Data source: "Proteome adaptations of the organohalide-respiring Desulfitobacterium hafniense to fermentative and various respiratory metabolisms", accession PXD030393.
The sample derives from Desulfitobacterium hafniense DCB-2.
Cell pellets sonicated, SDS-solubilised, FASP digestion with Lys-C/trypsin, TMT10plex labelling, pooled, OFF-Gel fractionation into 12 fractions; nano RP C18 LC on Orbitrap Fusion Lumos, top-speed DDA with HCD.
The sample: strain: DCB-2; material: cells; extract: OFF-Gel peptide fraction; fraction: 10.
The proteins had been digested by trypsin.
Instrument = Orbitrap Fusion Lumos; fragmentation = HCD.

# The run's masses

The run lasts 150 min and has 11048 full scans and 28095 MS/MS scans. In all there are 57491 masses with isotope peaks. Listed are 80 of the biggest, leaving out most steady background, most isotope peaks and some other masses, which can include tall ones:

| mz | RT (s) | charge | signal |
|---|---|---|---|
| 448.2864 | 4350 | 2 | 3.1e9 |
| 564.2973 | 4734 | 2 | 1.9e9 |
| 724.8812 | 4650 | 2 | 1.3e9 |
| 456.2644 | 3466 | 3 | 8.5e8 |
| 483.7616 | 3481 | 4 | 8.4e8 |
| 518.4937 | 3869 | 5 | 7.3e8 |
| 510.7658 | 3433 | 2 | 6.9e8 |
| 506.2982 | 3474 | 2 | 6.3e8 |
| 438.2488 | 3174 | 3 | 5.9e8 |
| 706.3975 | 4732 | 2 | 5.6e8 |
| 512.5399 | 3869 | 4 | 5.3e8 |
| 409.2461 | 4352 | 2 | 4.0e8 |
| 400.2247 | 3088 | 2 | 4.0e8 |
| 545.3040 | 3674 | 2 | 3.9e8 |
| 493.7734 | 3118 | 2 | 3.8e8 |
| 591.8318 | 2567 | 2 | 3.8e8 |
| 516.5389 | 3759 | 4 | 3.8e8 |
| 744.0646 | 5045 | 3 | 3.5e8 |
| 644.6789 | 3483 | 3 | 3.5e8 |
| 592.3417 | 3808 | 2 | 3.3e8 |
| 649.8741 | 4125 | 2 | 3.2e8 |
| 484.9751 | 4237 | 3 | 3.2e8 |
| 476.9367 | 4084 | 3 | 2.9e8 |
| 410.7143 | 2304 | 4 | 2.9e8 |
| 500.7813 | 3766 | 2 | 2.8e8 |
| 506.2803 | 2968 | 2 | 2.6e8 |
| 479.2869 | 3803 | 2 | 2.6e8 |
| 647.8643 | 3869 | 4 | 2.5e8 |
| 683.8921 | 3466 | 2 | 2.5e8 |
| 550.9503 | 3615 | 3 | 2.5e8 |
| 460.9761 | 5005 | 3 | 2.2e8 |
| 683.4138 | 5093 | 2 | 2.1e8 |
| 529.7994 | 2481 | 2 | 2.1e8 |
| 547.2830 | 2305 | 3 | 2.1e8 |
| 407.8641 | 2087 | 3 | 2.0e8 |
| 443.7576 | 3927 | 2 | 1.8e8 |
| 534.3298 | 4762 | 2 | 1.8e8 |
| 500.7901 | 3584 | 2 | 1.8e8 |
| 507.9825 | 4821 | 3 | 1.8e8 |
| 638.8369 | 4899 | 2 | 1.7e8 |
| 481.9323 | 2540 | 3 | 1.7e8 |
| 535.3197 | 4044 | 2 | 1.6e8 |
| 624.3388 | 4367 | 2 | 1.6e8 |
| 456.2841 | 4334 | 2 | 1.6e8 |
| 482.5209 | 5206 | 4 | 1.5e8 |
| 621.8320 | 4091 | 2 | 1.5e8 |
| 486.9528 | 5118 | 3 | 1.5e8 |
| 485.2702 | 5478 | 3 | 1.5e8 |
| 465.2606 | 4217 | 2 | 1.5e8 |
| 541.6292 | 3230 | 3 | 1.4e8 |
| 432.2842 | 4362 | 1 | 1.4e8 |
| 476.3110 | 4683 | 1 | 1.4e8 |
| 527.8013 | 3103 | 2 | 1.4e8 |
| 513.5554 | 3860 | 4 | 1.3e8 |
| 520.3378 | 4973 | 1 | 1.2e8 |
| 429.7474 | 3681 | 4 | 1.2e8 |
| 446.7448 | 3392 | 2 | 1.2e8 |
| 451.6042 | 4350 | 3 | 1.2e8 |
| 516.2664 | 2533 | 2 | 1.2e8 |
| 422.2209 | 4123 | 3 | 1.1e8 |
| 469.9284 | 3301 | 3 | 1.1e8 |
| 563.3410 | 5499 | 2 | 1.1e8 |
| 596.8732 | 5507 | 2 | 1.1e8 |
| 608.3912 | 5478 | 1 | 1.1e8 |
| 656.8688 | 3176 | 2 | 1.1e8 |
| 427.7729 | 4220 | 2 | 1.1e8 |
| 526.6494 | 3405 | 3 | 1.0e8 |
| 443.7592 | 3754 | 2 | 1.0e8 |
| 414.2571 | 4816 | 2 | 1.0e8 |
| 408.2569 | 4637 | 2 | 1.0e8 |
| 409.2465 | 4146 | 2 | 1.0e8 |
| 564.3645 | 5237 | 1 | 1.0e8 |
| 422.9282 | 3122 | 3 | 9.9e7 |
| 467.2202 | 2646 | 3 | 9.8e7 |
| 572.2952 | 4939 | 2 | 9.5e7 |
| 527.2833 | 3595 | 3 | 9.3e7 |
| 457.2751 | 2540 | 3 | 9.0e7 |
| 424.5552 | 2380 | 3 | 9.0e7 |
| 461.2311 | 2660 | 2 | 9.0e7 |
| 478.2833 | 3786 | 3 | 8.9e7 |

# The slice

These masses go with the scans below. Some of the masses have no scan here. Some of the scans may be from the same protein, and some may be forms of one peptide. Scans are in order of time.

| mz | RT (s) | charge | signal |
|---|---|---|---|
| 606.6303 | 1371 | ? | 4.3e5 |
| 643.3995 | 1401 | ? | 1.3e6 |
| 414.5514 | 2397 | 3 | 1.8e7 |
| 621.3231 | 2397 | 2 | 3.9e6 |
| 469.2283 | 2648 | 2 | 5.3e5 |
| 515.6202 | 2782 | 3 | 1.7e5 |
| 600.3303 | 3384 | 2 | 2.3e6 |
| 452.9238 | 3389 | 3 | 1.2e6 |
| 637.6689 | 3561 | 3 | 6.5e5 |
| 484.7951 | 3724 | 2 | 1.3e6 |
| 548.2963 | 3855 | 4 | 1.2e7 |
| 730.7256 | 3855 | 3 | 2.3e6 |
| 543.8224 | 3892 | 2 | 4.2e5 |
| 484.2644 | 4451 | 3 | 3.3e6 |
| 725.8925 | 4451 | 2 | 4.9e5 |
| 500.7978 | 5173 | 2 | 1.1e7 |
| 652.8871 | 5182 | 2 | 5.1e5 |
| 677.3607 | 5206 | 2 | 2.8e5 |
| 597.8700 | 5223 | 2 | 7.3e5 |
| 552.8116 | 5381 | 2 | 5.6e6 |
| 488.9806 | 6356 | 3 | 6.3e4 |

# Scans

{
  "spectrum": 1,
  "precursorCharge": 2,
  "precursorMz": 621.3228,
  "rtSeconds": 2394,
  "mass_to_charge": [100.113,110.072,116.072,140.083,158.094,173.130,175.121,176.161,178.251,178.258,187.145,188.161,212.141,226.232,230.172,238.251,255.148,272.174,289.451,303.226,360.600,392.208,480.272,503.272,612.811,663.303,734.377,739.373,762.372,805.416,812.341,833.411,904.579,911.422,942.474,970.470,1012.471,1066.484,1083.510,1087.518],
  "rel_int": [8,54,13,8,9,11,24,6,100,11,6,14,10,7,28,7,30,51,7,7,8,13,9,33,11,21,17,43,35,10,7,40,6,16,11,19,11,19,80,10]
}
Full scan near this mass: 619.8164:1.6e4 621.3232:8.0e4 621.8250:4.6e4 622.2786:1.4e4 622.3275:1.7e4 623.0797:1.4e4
Match: [TMT6plex]-TGDC[Carbamidomethyl]VAHPR (prob. 99%)
Protein: Reductive dehalogenase (Dhaf_0711, B8FVY9)
Fragment matches: 110.072 is Imm-H | 158.094 is y1-NH3 | 175.121 is y1 | 230.172 is whole tag | 255.148 is y2-NH3 | 272.174 is y2 | 303.226 is a1 | 392.208 is y3-NH3 | 480.272 is y4 | 503.272 is b3 | 612.811 is precursor-NH3++ | 663.303 is b4 | 734.377 is a5 | 739.373 is y6 | 762.372 is b5 | 805.416 is a6 | 833.411 is b6 | 911.422 is y8 | 942.474 is a7 | 970.470 is b7

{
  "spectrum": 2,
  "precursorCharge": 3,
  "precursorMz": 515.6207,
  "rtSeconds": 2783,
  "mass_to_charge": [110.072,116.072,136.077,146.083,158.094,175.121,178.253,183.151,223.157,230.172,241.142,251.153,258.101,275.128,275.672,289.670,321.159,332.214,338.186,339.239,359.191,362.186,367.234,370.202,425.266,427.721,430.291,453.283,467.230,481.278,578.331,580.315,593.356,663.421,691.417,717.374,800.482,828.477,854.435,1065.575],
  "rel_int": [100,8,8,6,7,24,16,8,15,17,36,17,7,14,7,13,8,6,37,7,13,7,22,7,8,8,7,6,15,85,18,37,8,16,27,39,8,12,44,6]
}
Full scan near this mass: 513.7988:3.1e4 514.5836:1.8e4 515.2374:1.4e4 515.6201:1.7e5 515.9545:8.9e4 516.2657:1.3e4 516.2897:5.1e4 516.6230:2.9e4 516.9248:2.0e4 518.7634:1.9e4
Match: [TMT6plex]-HNPIHHLEYR (prob. 99%)
Protein: RelA/SpoT domain protein (Dhaf_2357, B8FTF3)
Fragment matches: 110.072 is Imm-H | 136.077 is Imm-Y | 158.094 is y1-NH3 | 175.121 is y1 | 223.157 is int IH-CO | 230.172 is whole tag | 241.142 is b2++ | 251.153 is int IH | 275.128 is int HH | 289.670 is b3++ | 321.159 is y2-NH3 | 338.186 is y2 | 339.239 is a1 | 359.191 is y5++ | 367.234 is b1 | 427.721 is y6++ | 453.283 is a2 | 467.230 is y3 | 481.278 is b2 | 578.331 is b3 | 580.315 is y4 | 663.421 is a4 | 691.417 is b4 | 717.374 is y5 | 800.482 is a5 | 828.477 is b5 | 854.435 is y6

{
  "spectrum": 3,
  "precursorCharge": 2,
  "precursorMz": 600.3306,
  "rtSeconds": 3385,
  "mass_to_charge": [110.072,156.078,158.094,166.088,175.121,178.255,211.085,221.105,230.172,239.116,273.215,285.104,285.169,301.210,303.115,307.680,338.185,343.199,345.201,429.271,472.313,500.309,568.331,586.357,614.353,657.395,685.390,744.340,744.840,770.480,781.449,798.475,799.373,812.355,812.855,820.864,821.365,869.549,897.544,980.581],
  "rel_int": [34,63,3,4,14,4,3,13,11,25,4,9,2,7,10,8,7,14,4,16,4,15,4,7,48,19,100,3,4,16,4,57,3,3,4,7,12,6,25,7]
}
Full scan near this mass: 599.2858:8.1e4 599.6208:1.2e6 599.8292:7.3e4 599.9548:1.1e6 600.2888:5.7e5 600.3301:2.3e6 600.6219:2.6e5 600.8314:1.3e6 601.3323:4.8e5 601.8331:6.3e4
Match: [TMT6plex]-AQANAIVM[Oxidation]H (prob. 99%)
Protein: Ornithine carbamoyltransferase (Dhaf_0794, B8FWX1)
Fragment matches: 110.072 is Imm-H | 156.078 is y1 | 230.172 is whole tag | 239.116 is y2-CH4SO | 273.215 is a1 | 285.104 is y2-H2O | 301.210 is b1 | 303.115 is y2 | 338.185 is y3-CH4SO | 429.271 is b2 | 472.313 is a3 | 500.309 is b3 | 568.331 is precursor-CH4SO++ | 586.357 is a4 | 614.353 is b4 | 657.395 is a5 | 685.390 is b5 | 770.480 is a6 | 781.449 is b6-NH3 | 798.475 is b6 | 869.549 is a7 | 897.544 is b7 | 980.581 is b8-CH4SO

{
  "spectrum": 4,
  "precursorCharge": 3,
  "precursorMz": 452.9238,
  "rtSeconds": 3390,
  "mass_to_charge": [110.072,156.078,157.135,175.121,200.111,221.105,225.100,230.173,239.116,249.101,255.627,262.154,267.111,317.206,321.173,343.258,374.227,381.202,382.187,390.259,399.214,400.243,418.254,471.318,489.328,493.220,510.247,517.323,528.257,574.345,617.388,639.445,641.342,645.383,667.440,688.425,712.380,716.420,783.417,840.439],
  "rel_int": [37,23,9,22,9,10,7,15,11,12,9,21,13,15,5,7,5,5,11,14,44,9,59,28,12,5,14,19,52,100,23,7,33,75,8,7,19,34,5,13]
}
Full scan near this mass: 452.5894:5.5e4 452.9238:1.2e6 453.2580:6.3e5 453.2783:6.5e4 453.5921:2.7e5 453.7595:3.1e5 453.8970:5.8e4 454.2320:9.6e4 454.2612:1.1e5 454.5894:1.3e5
Match: [TMT6plex]-STVGAALEHSR (prob. 99%)
Protein: 3D domain protein (Dhaf_0070, B8FY34)
Fragment matches: 110.072 is Imm-H | 175.121 is y1 | 200.111 is y3++ | 225.100 is int HS | 230.173 is whole tag | 239.116 is int EH-CO | 249.101 is int EH-H2O | 255.627 is y4-H2O++ | 262.154 is y2 | 267.111 is int EH | 317.206 is b1 | 321.173 is y5++ | 381.202 is y3-H2O | 382.187 is y3-NH3 | 390.259 is a2 | 399.214 is y3 | 400.243 is b2-H2O | 418.254 is b2 | 489.328 is a3 | 510.247 is y4-H2O | 517.323 is b3 | 528.257 is y4 | 574.345 is b4 | 617.388 is a5 | 641.342 is y5 | 645.383 is b5 | 688.425 is a6 | 712.380 is y6 | 716.420 is b6 | 783.417 is y7 | 840.439 is y8

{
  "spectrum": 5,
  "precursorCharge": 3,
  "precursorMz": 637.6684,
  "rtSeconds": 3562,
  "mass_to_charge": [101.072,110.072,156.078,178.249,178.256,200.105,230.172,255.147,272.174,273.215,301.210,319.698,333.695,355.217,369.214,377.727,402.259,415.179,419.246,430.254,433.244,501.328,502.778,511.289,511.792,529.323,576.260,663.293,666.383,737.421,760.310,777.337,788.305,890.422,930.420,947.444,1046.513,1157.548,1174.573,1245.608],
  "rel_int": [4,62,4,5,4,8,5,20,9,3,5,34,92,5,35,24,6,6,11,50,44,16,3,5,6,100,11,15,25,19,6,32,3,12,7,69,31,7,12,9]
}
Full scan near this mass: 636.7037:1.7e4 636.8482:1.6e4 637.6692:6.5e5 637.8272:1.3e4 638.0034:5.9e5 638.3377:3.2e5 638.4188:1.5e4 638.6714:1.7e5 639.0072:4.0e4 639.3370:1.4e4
Match: [TMT6plex]-AEVHAQVGLNSGSC[Carbamidomethyl]PR (prob. 99%)
Protein: Radical SAM domain protein (Dhaf_1926, B8FR51)
Fragment matches: 101.072 is Imm-Q | 110.072 is Imm-H | 200.105 is int AQ | 230.172 is whole tag | 255.147 is y2-NH3 | 272.174 is y2 | 273.215 is a1 | 301.210 is b1 | 333.695 is b4++ | 369.214 is b5++ | 402.259 is a2 | 415.179 is y3-NH3 | 430.254 is b2 | 433.244 is b6++ | 501.328 is a3 | 502.778 is b8-NH3++ | 511.289 is b8++ | 529.323 is b3 | 576.260 is y5 | 663.293 is y6 | 666.383 is b4 | 737.421 is b5 | 760.310 is y7-NH3 | 777.337 is y7 | 890.422 is y8 | 930.420 is y9-NH3 | 947.444 is y9 | 1046.513 is y10 | 1157.548 is y11-NH3 | 1174.573 is y11 | 1245.608 is y12

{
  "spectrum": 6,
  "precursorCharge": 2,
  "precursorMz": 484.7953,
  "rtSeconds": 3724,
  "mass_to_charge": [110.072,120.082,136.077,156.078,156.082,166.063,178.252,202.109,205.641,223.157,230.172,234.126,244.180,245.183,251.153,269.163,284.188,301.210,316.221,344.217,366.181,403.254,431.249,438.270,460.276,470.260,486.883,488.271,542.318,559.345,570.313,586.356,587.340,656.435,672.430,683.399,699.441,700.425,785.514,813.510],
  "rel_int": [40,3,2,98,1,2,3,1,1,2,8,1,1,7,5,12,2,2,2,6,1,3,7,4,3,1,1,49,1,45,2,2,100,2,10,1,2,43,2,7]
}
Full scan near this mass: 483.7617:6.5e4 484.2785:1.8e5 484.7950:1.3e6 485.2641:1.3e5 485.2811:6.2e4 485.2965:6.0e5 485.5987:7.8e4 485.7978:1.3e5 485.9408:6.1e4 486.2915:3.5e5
Match: [TMT6plex]-NSGVILH (prob. 99%)
Protein: Capsule synthesis protein CapA domain-containing protein (Dhaf_0820, B8FWZ7)
Fragment matches: 110.072 is Imm-H | 156.078 is y1 | 230.172 is whole tag | 251.153 is y2-H2O | 269.163 is y2 | 316.221 is a1 | 344.217 is b1 | 403.254 is a2 | 431.249 is b2 | 460.276 is a3 | 470.260 is b3-H2O | 488.271 is b3 | 559.345 is a4 | 570.313 is b4-NH3 | 587.340 is b4 | 672.430 is a5 | 683.399 is b5-NH3 | 700.425 is b5 | 785.514 is a6 | 813.510 is b6

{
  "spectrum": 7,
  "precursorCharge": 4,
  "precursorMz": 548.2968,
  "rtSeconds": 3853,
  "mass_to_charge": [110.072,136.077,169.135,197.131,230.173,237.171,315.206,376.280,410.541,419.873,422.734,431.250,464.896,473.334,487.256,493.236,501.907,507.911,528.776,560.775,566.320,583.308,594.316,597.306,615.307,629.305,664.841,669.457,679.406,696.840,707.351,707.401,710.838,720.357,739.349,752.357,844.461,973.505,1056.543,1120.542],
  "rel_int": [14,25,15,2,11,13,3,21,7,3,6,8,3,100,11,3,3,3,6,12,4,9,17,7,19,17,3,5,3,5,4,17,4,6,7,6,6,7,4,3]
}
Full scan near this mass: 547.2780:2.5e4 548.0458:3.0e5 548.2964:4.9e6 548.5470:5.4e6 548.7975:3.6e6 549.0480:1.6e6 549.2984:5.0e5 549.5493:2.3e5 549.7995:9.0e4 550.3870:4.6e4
Match: [TMT6plex]-NSYIHEM[Oxidation]HYTPVPK[TMT6plex] (prob. 99%)
Protein: Reductive dehalogenase (Dhaf_0711, B8FVY9)
Fragment matches: 110.072 is Imm-H | 136.077 is Imm-Y | 169.135 is int PV-CO | 197.131 is int PV | 230.173 is whole tag | 237.171 is y2++ | 376.280 is y1 | 419.873 is b8+++ | 422.734 is b5++ | 431.250 is b2 | 473.334 is y2 | 487.256 is b6++ | 507.911 is b10+++ | 560.775 is b7++ | 566.320 is a3 | 594.316 is b3 | 629.305 is b8++ | 669.457 is y4 | 679.406 is a4 | 707.401 is b4 | 710.838 is b9++ | 752.357 is b10-H2O++ | 844.461 is b5 | 973.505 is b6 | 1056.543 is b7-CH4SO | 1120.542 is b7

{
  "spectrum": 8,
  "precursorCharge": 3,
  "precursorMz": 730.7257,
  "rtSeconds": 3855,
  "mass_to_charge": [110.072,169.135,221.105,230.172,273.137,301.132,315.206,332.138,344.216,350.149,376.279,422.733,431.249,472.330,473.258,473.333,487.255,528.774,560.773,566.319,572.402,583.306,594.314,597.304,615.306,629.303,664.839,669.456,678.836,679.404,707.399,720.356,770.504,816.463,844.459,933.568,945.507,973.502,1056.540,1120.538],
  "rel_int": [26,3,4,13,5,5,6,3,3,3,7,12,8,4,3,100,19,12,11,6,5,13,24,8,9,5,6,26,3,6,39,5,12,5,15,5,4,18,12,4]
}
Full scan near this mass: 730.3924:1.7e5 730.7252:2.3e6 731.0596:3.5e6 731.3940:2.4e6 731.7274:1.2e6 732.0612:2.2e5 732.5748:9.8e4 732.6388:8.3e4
Same neutral mass as scan 7, in a different charge state and at about the same time. Shared peaks include scan 7's b6, b6++, b7, b7++, b8++, y1, y2 and y4.
Match: [TMT6plex]-NSYIHEM[Oxidation]HYTPVPK[TMT6plex] (prob. 99%)
Protein: Reductive dehalogenase (Dhaf_0711, B8FVY9)
Fragment matches: 110.072 is Imm-H | 230.172 is whole tag | 273.137 is int HY-CO | 301.132 is int HY | 344.216 is b1 | 376.279 is y1 | 422.733 is b5++ | 431.249 is b2 | 473.333 is y2 | 487.255 is b6++ | 560.773 is b7++ | 566.319 is a3 | 572.402 is y3 | 594.314 is b3 | 629.303 is b8++ | 669.456 is y4 | 679.404 is a4 | 707.399 is b4 | 770.504 is y5 | 816.463 is a5 | 844.459 is b5 | 933.568 is y6 | 945.507 is a6 | 973.502 is b6 | 1056.540 is b7-CH4SO | 1120.538 is b7

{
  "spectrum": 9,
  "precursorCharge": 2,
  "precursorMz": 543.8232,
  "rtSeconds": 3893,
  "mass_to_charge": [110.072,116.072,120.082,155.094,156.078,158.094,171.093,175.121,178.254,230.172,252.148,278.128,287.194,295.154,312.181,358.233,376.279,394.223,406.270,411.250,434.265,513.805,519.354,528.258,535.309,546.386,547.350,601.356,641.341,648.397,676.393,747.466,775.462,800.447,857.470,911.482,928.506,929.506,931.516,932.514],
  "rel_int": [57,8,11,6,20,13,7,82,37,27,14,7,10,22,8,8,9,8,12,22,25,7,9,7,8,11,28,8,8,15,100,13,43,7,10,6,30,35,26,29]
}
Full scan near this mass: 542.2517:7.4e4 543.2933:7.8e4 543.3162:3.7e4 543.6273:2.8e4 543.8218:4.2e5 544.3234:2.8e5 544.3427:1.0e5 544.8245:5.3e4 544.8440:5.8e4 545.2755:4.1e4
Match: [TMT6plex]-GFIEVHR (prob. 99%)
Protein: Transcriptional regulator, MarR family (Dhaf_0508, B8FU26)
Fragment matches: 110.072 is Imm-H | 120.082 is Imm-F | 158.094 is y1-NH3 | 175.121 is y1 | 230.172 is whole tag | 287.194 is b1 | 295.154 is y2-NH3 | 312.181 is y2 | 394.223 is y3-NH3 | 406.270 is a2 | 411.250 is y3 | 434.265 is b2 | 519.354 is a3 | 535.309 is precursor-NH3++ | 547.350 is b3 | 648.397 is a4 | 676.393 is b4 | 747.466 is a5 | 775.462 is b5 | 800.447 is y6

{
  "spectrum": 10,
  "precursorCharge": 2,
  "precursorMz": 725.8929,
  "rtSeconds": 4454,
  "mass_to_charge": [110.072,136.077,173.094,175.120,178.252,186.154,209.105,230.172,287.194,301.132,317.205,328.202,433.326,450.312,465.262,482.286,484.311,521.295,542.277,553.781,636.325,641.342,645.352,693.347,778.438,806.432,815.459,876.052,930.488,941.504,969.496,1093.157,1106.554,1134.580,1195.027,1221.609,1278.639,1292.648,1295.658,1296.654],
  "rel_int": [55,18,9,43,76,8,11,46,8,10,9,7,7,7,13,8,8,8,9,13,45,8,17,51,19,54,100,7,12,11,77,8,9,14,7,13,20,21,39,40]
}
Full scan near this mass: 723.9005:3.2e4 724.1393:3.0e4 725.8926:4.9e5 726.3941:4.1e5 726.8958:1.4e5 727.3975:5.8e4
Match: [TMT6plex]-SGFDGIYHAVR (prob. 99%)
Protein: Radical SAM domain protein (Dhaf_1926, B8FR51)
Fragment matches: 110.072 is Imm-H | 136.077 is Imm-Y | 175.120 is y1 | 209.105 is int HA | 230.172 is whole tag | 301.132 is int YH | 317.205 is b1 | 328.202 is y3-NH3 | 465.262 is y4-NH3 | 482.286 is y4 | 521.295 is b3 | 553.781 is b8++ | 636.325 is b4 | 645.352 is y5 | 693.347 is b5 | 778.438 is a6 | 806.432 is b6 | 815.459 is y7 | 930.488 is y8 | 941.504 is a7 | 969.496 is b7 | 1106.554 is b8 | 1134.580 is y10

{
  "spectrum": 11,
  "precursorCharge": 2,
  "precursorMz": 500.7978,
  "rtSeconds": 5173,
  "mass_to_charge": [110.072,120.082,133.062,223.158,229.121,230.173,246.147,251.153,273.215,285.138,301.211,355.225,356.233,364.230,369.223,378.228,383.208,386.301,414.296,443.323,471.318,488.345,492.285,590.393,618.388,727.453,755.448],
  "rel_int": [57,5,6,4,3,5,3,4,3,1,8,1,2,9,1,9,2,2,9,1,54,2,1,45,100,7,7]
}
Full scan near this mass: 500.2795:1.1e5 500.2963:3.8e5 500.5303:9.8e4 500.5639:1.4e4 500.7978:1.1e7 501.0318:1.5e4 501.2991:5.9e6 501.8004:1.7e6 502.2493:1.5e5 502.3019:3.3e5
Match: [TMT6plex]-ALGFHLN (prob. 99%)
Protein: Metalloenzyme domain protein (Dhaf_0228, B8G0M7)
Fragment matches: 110.072 is Imm-H | 120.082 is Imm-F | 133.062 is y1 | 223.158 is int HL-CO | 229.121 is y2-NH3 | 230.173 is whole tag | 246.147 is y2 | 251.153 is int HL | 273.215 is a1 | 285.138 is int FH | 301.211 is b1 | 369.223 is b5-H2O++ | 378.228 is b5++ | 383.208 is y3 | 386.301 is a2 | 414.296 is b2 | 443.323 is a3 | 471.318 is b3 | 492.285 is precursor-NH3++ | 590.393 is a4 | 618.388 is b4 | 727.453 is a5 | 755.448 is b5

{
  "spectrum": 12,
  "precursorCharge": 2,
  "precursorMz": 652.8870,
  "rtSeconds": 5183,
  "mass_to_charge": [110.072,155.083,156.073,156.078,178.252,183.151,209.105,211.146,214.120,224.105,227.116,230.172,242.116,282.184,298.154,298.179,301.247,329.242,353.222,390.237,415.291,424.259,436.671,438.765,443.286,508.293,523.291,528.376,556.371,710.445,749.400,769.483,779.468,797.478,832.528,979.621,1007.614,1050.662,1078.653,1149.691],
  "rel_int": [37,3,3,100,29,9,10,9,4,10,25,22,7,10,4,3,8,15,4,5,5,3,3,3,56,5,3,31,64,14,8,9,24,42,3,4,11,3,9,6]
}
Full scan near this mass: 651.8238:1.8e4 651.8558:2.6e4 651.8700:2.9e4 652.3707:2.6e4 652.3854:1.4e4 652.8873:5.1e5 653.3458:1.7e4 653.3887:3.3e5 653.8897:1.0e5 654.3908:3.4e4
Match: [TMT6plex]-VNIPGSPLAAH (prob. 99%)
Protein: Radical SAM domain protein (Dhaf_1926, B8FR51)
Fragment matches: 110.072 is Imm-H | 155.083 is int PG | 156.078 is y1 | 183.151 is int IP-CO | 209.105 is y2-H2O | 211.146 is int IP | 224.105 is int PGS-H2O | 227.116 is y2 | 230.172 is whole tag | 242.116 is int PGS | 282.184 is int PLA | 298.154 is y3 | 298.179 is int SPL | 301.247 is a1 | 329.242 is b1 | 353.222 is int PLAA | 415.291 is a2 | 443.286 is b2 | 508.293 is y5 | 523.291 is int PGSPLA | 528.376 is a3 | 556.371 is b3 | 710.445 is b5 | 749.400 is y8 | 769.483 is a6 | 779.468 is b6-H2O | 797.478 is b6 | 979.621 is a8 | 1007.614 is b8 | 1050.662 is a9 | 1078.653 is b9 | 1149.691 is b10

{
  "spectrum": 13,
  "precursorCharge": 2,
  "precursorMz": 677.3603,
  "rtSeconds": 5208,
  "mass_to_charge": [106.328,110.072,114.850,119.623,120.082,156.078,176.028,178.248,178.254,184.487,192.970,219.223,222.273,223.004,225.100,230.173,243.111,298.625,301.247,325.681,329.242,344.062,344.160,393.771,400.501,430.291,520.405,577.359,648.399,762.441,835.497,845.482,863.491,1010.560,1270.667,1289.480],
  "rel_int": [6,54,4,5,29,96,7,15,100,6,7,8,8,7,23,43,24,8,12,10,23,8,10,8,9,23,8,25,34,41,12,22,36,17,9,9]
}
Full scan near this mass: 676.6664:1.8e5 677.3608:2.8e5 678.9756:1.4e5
Match: [TMT6plex]-VTFANTFTSH (prob. 99%)
Protein: Metalloenzyme domain protein (Dhaf_0228, B8G0M7)
Fragment matches: 110.072 is Imm-H | 120.082 is Imm-F | 156.078 is y1 | 225.100 is y2-H2O | 230.173 is whole tag | 243.111 is y2 | 301.247 is a1 | 329.242 is b1 | 344.160 is y3 | 430.291 is b2 | 577.359 is b3 | 648.399 is b4 | 762.441 is b5 | 835.497 is a6 | 845.482 is b6-H2O | 863.491 is b6 | 1010.560 is b7

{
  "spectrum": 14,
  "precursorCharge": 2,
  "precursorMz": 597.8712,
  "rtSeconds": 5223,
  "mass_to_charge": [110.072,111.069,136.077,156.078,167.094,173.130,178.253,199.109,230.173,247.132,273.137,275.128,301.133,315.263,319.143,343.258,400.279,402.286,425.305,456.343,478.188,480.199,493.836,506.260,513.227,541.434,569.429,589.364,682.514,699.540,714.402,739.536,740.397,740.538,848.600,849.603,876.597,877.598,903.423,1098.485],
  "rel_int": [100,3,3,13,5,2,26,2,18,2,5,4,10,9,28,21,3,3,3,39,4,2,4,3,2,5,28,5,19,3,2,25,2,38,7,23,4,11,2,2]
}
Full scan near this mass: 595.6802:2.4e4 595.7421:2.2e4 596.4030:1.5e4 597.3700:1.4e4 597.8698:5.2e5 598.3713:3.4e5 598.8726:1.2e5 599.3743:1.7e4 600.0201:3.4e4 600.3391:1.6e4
Match: [TMT6plex]-LLILGHHY (prob. 99%)
Protein: Quinolinate synthase (nadA, B8FY93)
Fragment matches: 110.072 is Imm-H | 136.077 is Imm-Y | 230.173 is whole tag | 247.132 is int HH-CO | 275.128 is int HH | 301.133 is y2-H2O | 315.263 is a1 | 319.143 is y2 | 343.258 is b1 | 456.343 is b2 | 513.227 is y4 | 541.434 is a3 | 569.429 is b3 | 682.514 is b4 | 739.536 is b5 | 848.600 is a6 | 876.597 is b6

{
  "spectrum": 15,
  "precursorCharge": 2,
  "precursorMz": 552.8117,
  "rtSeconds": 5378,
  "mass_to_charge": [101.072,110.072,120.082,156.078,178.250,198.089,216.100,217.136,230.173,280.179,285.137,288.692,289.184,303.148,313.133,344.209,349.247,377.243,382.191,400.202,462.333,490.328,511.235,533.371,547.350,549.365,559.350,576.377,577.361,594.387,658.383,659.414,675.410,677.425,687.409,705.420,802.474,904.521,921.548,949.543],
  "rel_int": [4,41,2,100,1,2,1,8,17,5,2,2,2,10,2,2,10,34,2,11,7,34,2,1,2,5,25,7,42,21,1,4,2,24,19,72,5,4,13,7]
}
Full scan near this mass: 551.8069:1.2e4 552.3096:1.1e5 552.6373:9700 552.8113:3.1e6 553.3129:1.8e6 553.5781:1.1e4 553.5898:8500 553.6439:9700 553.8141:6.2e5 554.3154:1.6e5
Match: [TMT6plex]-FLSQPFH (prob. 99%)
Protein: ATP synthase subunit beta (atpD, B8FZ34)
Fragment matches: 101.072 is Imm-Q | 110.072 is Imm-H | 120.082 is Imm-F | 156.078 is y1 | 198.089 is int SQ-H2O | 216.100 is int SQ | 230.173 is whole tag | 285.137 is y2-H2O | 303.148 is y2 | 349.247 is a1 | 377.243 is b1 | 382.191 is y3-H2O | 400.202 is y3 | 462.333 is a2 | 490.328 is b2 | 511.235 is y4-NH3 | 549.365 is a3 | 559.350 is b3-H2O | 577.361 is b3 | 677.425 is a4 | 687.409 is b4-H2O | 705.420 is b4 | 802.474 is b5 | 921.548 is a6 | 949.543 is b6

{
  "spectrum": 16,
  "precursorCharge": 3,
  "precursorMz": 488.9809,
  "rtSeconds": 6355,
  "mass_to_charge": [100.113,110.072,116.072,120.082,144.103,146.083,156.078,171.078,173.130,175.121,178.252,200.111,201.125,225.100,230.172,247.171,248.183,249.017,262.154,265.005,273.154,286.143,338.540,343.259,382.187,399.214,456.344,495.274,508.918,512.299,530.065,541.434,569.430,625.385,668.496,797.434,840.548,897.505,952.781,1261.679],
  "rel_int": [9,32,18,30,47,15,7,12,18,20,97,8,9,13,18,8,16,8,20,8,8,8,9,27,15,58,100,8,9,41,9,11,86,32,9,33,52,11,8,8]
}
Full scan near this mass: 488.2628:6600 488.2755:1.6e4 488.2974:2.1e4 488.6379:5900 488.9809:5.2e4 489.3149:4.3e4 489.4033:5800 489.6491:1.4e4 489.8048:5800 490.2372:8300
Match: [TMT6plex]-ILLVGDILHSR (prob. 99%)
Protein: Aspartate carbamoyltransferase catalytic subunit (pyrB, B8FT13)
Fragment matches: 110.072 is Imm-H | 175.121 is y1 | 200.111 is y3++ | 225.100 is int HS | 230.172 is whole tag | 262.154 is y2 | 286.143 is int GDI | 343.259 is b1 | 382.187 is y3-NH3 | 399.214 is y3 | 456.344 is b2 | 495.274 is y4-NH3 | 512.299 is y4 | 541.434 is a3 | 569.430 is b3 | 625.385 is y5 | 668.496 is b4 | 797.434 is y7 | 840.548 is b6

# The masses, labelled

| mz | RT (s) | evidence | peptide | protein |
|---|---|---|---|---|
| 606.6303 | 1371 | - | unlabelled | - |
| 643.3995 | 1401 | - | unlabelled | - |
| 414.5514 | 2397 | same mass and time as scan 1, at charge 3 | [TMT6plex]-TGDC[Carbamidomethyl]VAHPR | Reductive dehalogenase (B8FVY9) |
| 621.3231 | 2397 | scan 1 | [TMT6plex]-TGDC[Carbamidomethyl]VAHPR | Reductive dehalogenase (B8FVY9) |
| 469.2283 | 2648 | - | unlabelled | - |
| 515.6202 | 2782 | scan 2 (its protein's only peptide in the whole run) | [TMT6plex]-HNPIHHLEYR | RelA/SpoT domain protein (B8FTF3) (rests on one peptide) |
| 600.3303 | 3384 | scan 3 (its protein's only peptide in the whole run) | [TMT6plex]-AQANAIVM[Oxidation]H | Ornithine carbamoyltransferase (B8FWX1) (rests on one peptide) |
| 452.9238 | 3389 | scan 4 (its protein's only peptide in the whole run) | [TMT6plex]-STVGAALEHSR | 3D domain protein (B8FY34) (rests on one peptide) |
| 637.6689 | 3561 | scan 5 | [TMT6plex]-AEVHAQVGLNSGSC[Carbamidomethyl]PR | Radical SAM domain protein (B8FR51) |
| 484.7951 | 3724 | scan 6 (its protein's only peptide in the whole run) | [TMT6plex]-NSGVILH | Capsule synthesis protein CapA domain-containing protein (B8FWZ7) (rests on one peptide) |
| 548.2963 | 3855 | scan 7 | [TMT6plex]-NSYIHEM[Oxidation]HYTPVPK[TMT6plex] | Reductive dehalogenase (B8FVY9) |
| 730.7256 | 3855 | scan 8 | [TMT6plex]-NSYIHEM[Oxidation]HYTPVPK[TMT6plex] | Reductive dehalogenase (B8FVY9) |
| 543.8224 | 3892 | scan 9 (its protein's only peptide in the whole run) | [TMT6plex]-GFIEVHR | Transcriptional regulator, MarR family (B8FU26) (rests on one peptide) |
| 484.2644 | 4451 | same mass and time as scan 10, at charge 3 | [TMT6plex]-SGFDGIYHAVR | Radical SAM domain protein (B8FR51) |
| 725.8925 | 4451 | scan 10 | [TMT6plex]-SGFDGIYHAVR | Radical SAM domain protein (B8FR51) |
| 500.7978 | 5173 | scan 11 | [TMT6plex]-ALGFHLN | Metalloenzyme domain protein (B8G0M7) |
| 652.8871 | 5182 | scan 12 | [TMT6plex]-VNIPGSPLAAH | Radical SAM domain protein (B8FR51) |
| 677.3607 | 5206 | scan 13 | [TMT6plex]-VTFANTFTSH | Metalloenzyme domain protein (B8G0M7) |
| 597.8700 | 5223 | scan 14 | [TMT6plex]-LLILGHHY | nadA |
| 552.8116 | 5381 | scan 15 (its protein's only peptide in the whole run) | [TMT6plex]-FLSQPFH | atpD (rests on one peptide) |
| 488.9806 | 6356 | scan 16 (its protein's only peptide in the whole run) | [TMT6plex]-ILLVGDILHSR | pyrB (rests on one peptide) |

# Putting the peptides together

- Scans 1, 7 and 8: 2 peptides of Reductive dehalogenase (Dhaf_0711, B8FVY9). These scans cover residues 74-87 and 331-339 of its 488 residues.
- Scans 5, 10 and 12: 3 peptides of Radical SAM domain protein (Dhaf_1926, B8FR51). These scans cover residues 56-71, 159-169 and 234-244 of its 334 residues.
- Scans 11 and 13: 2 peptides of Metalloenzyme domain protein (Dhaf_0228, B8G0M7). These scans cover residues 83-89 and 116-125 of its 304 residues.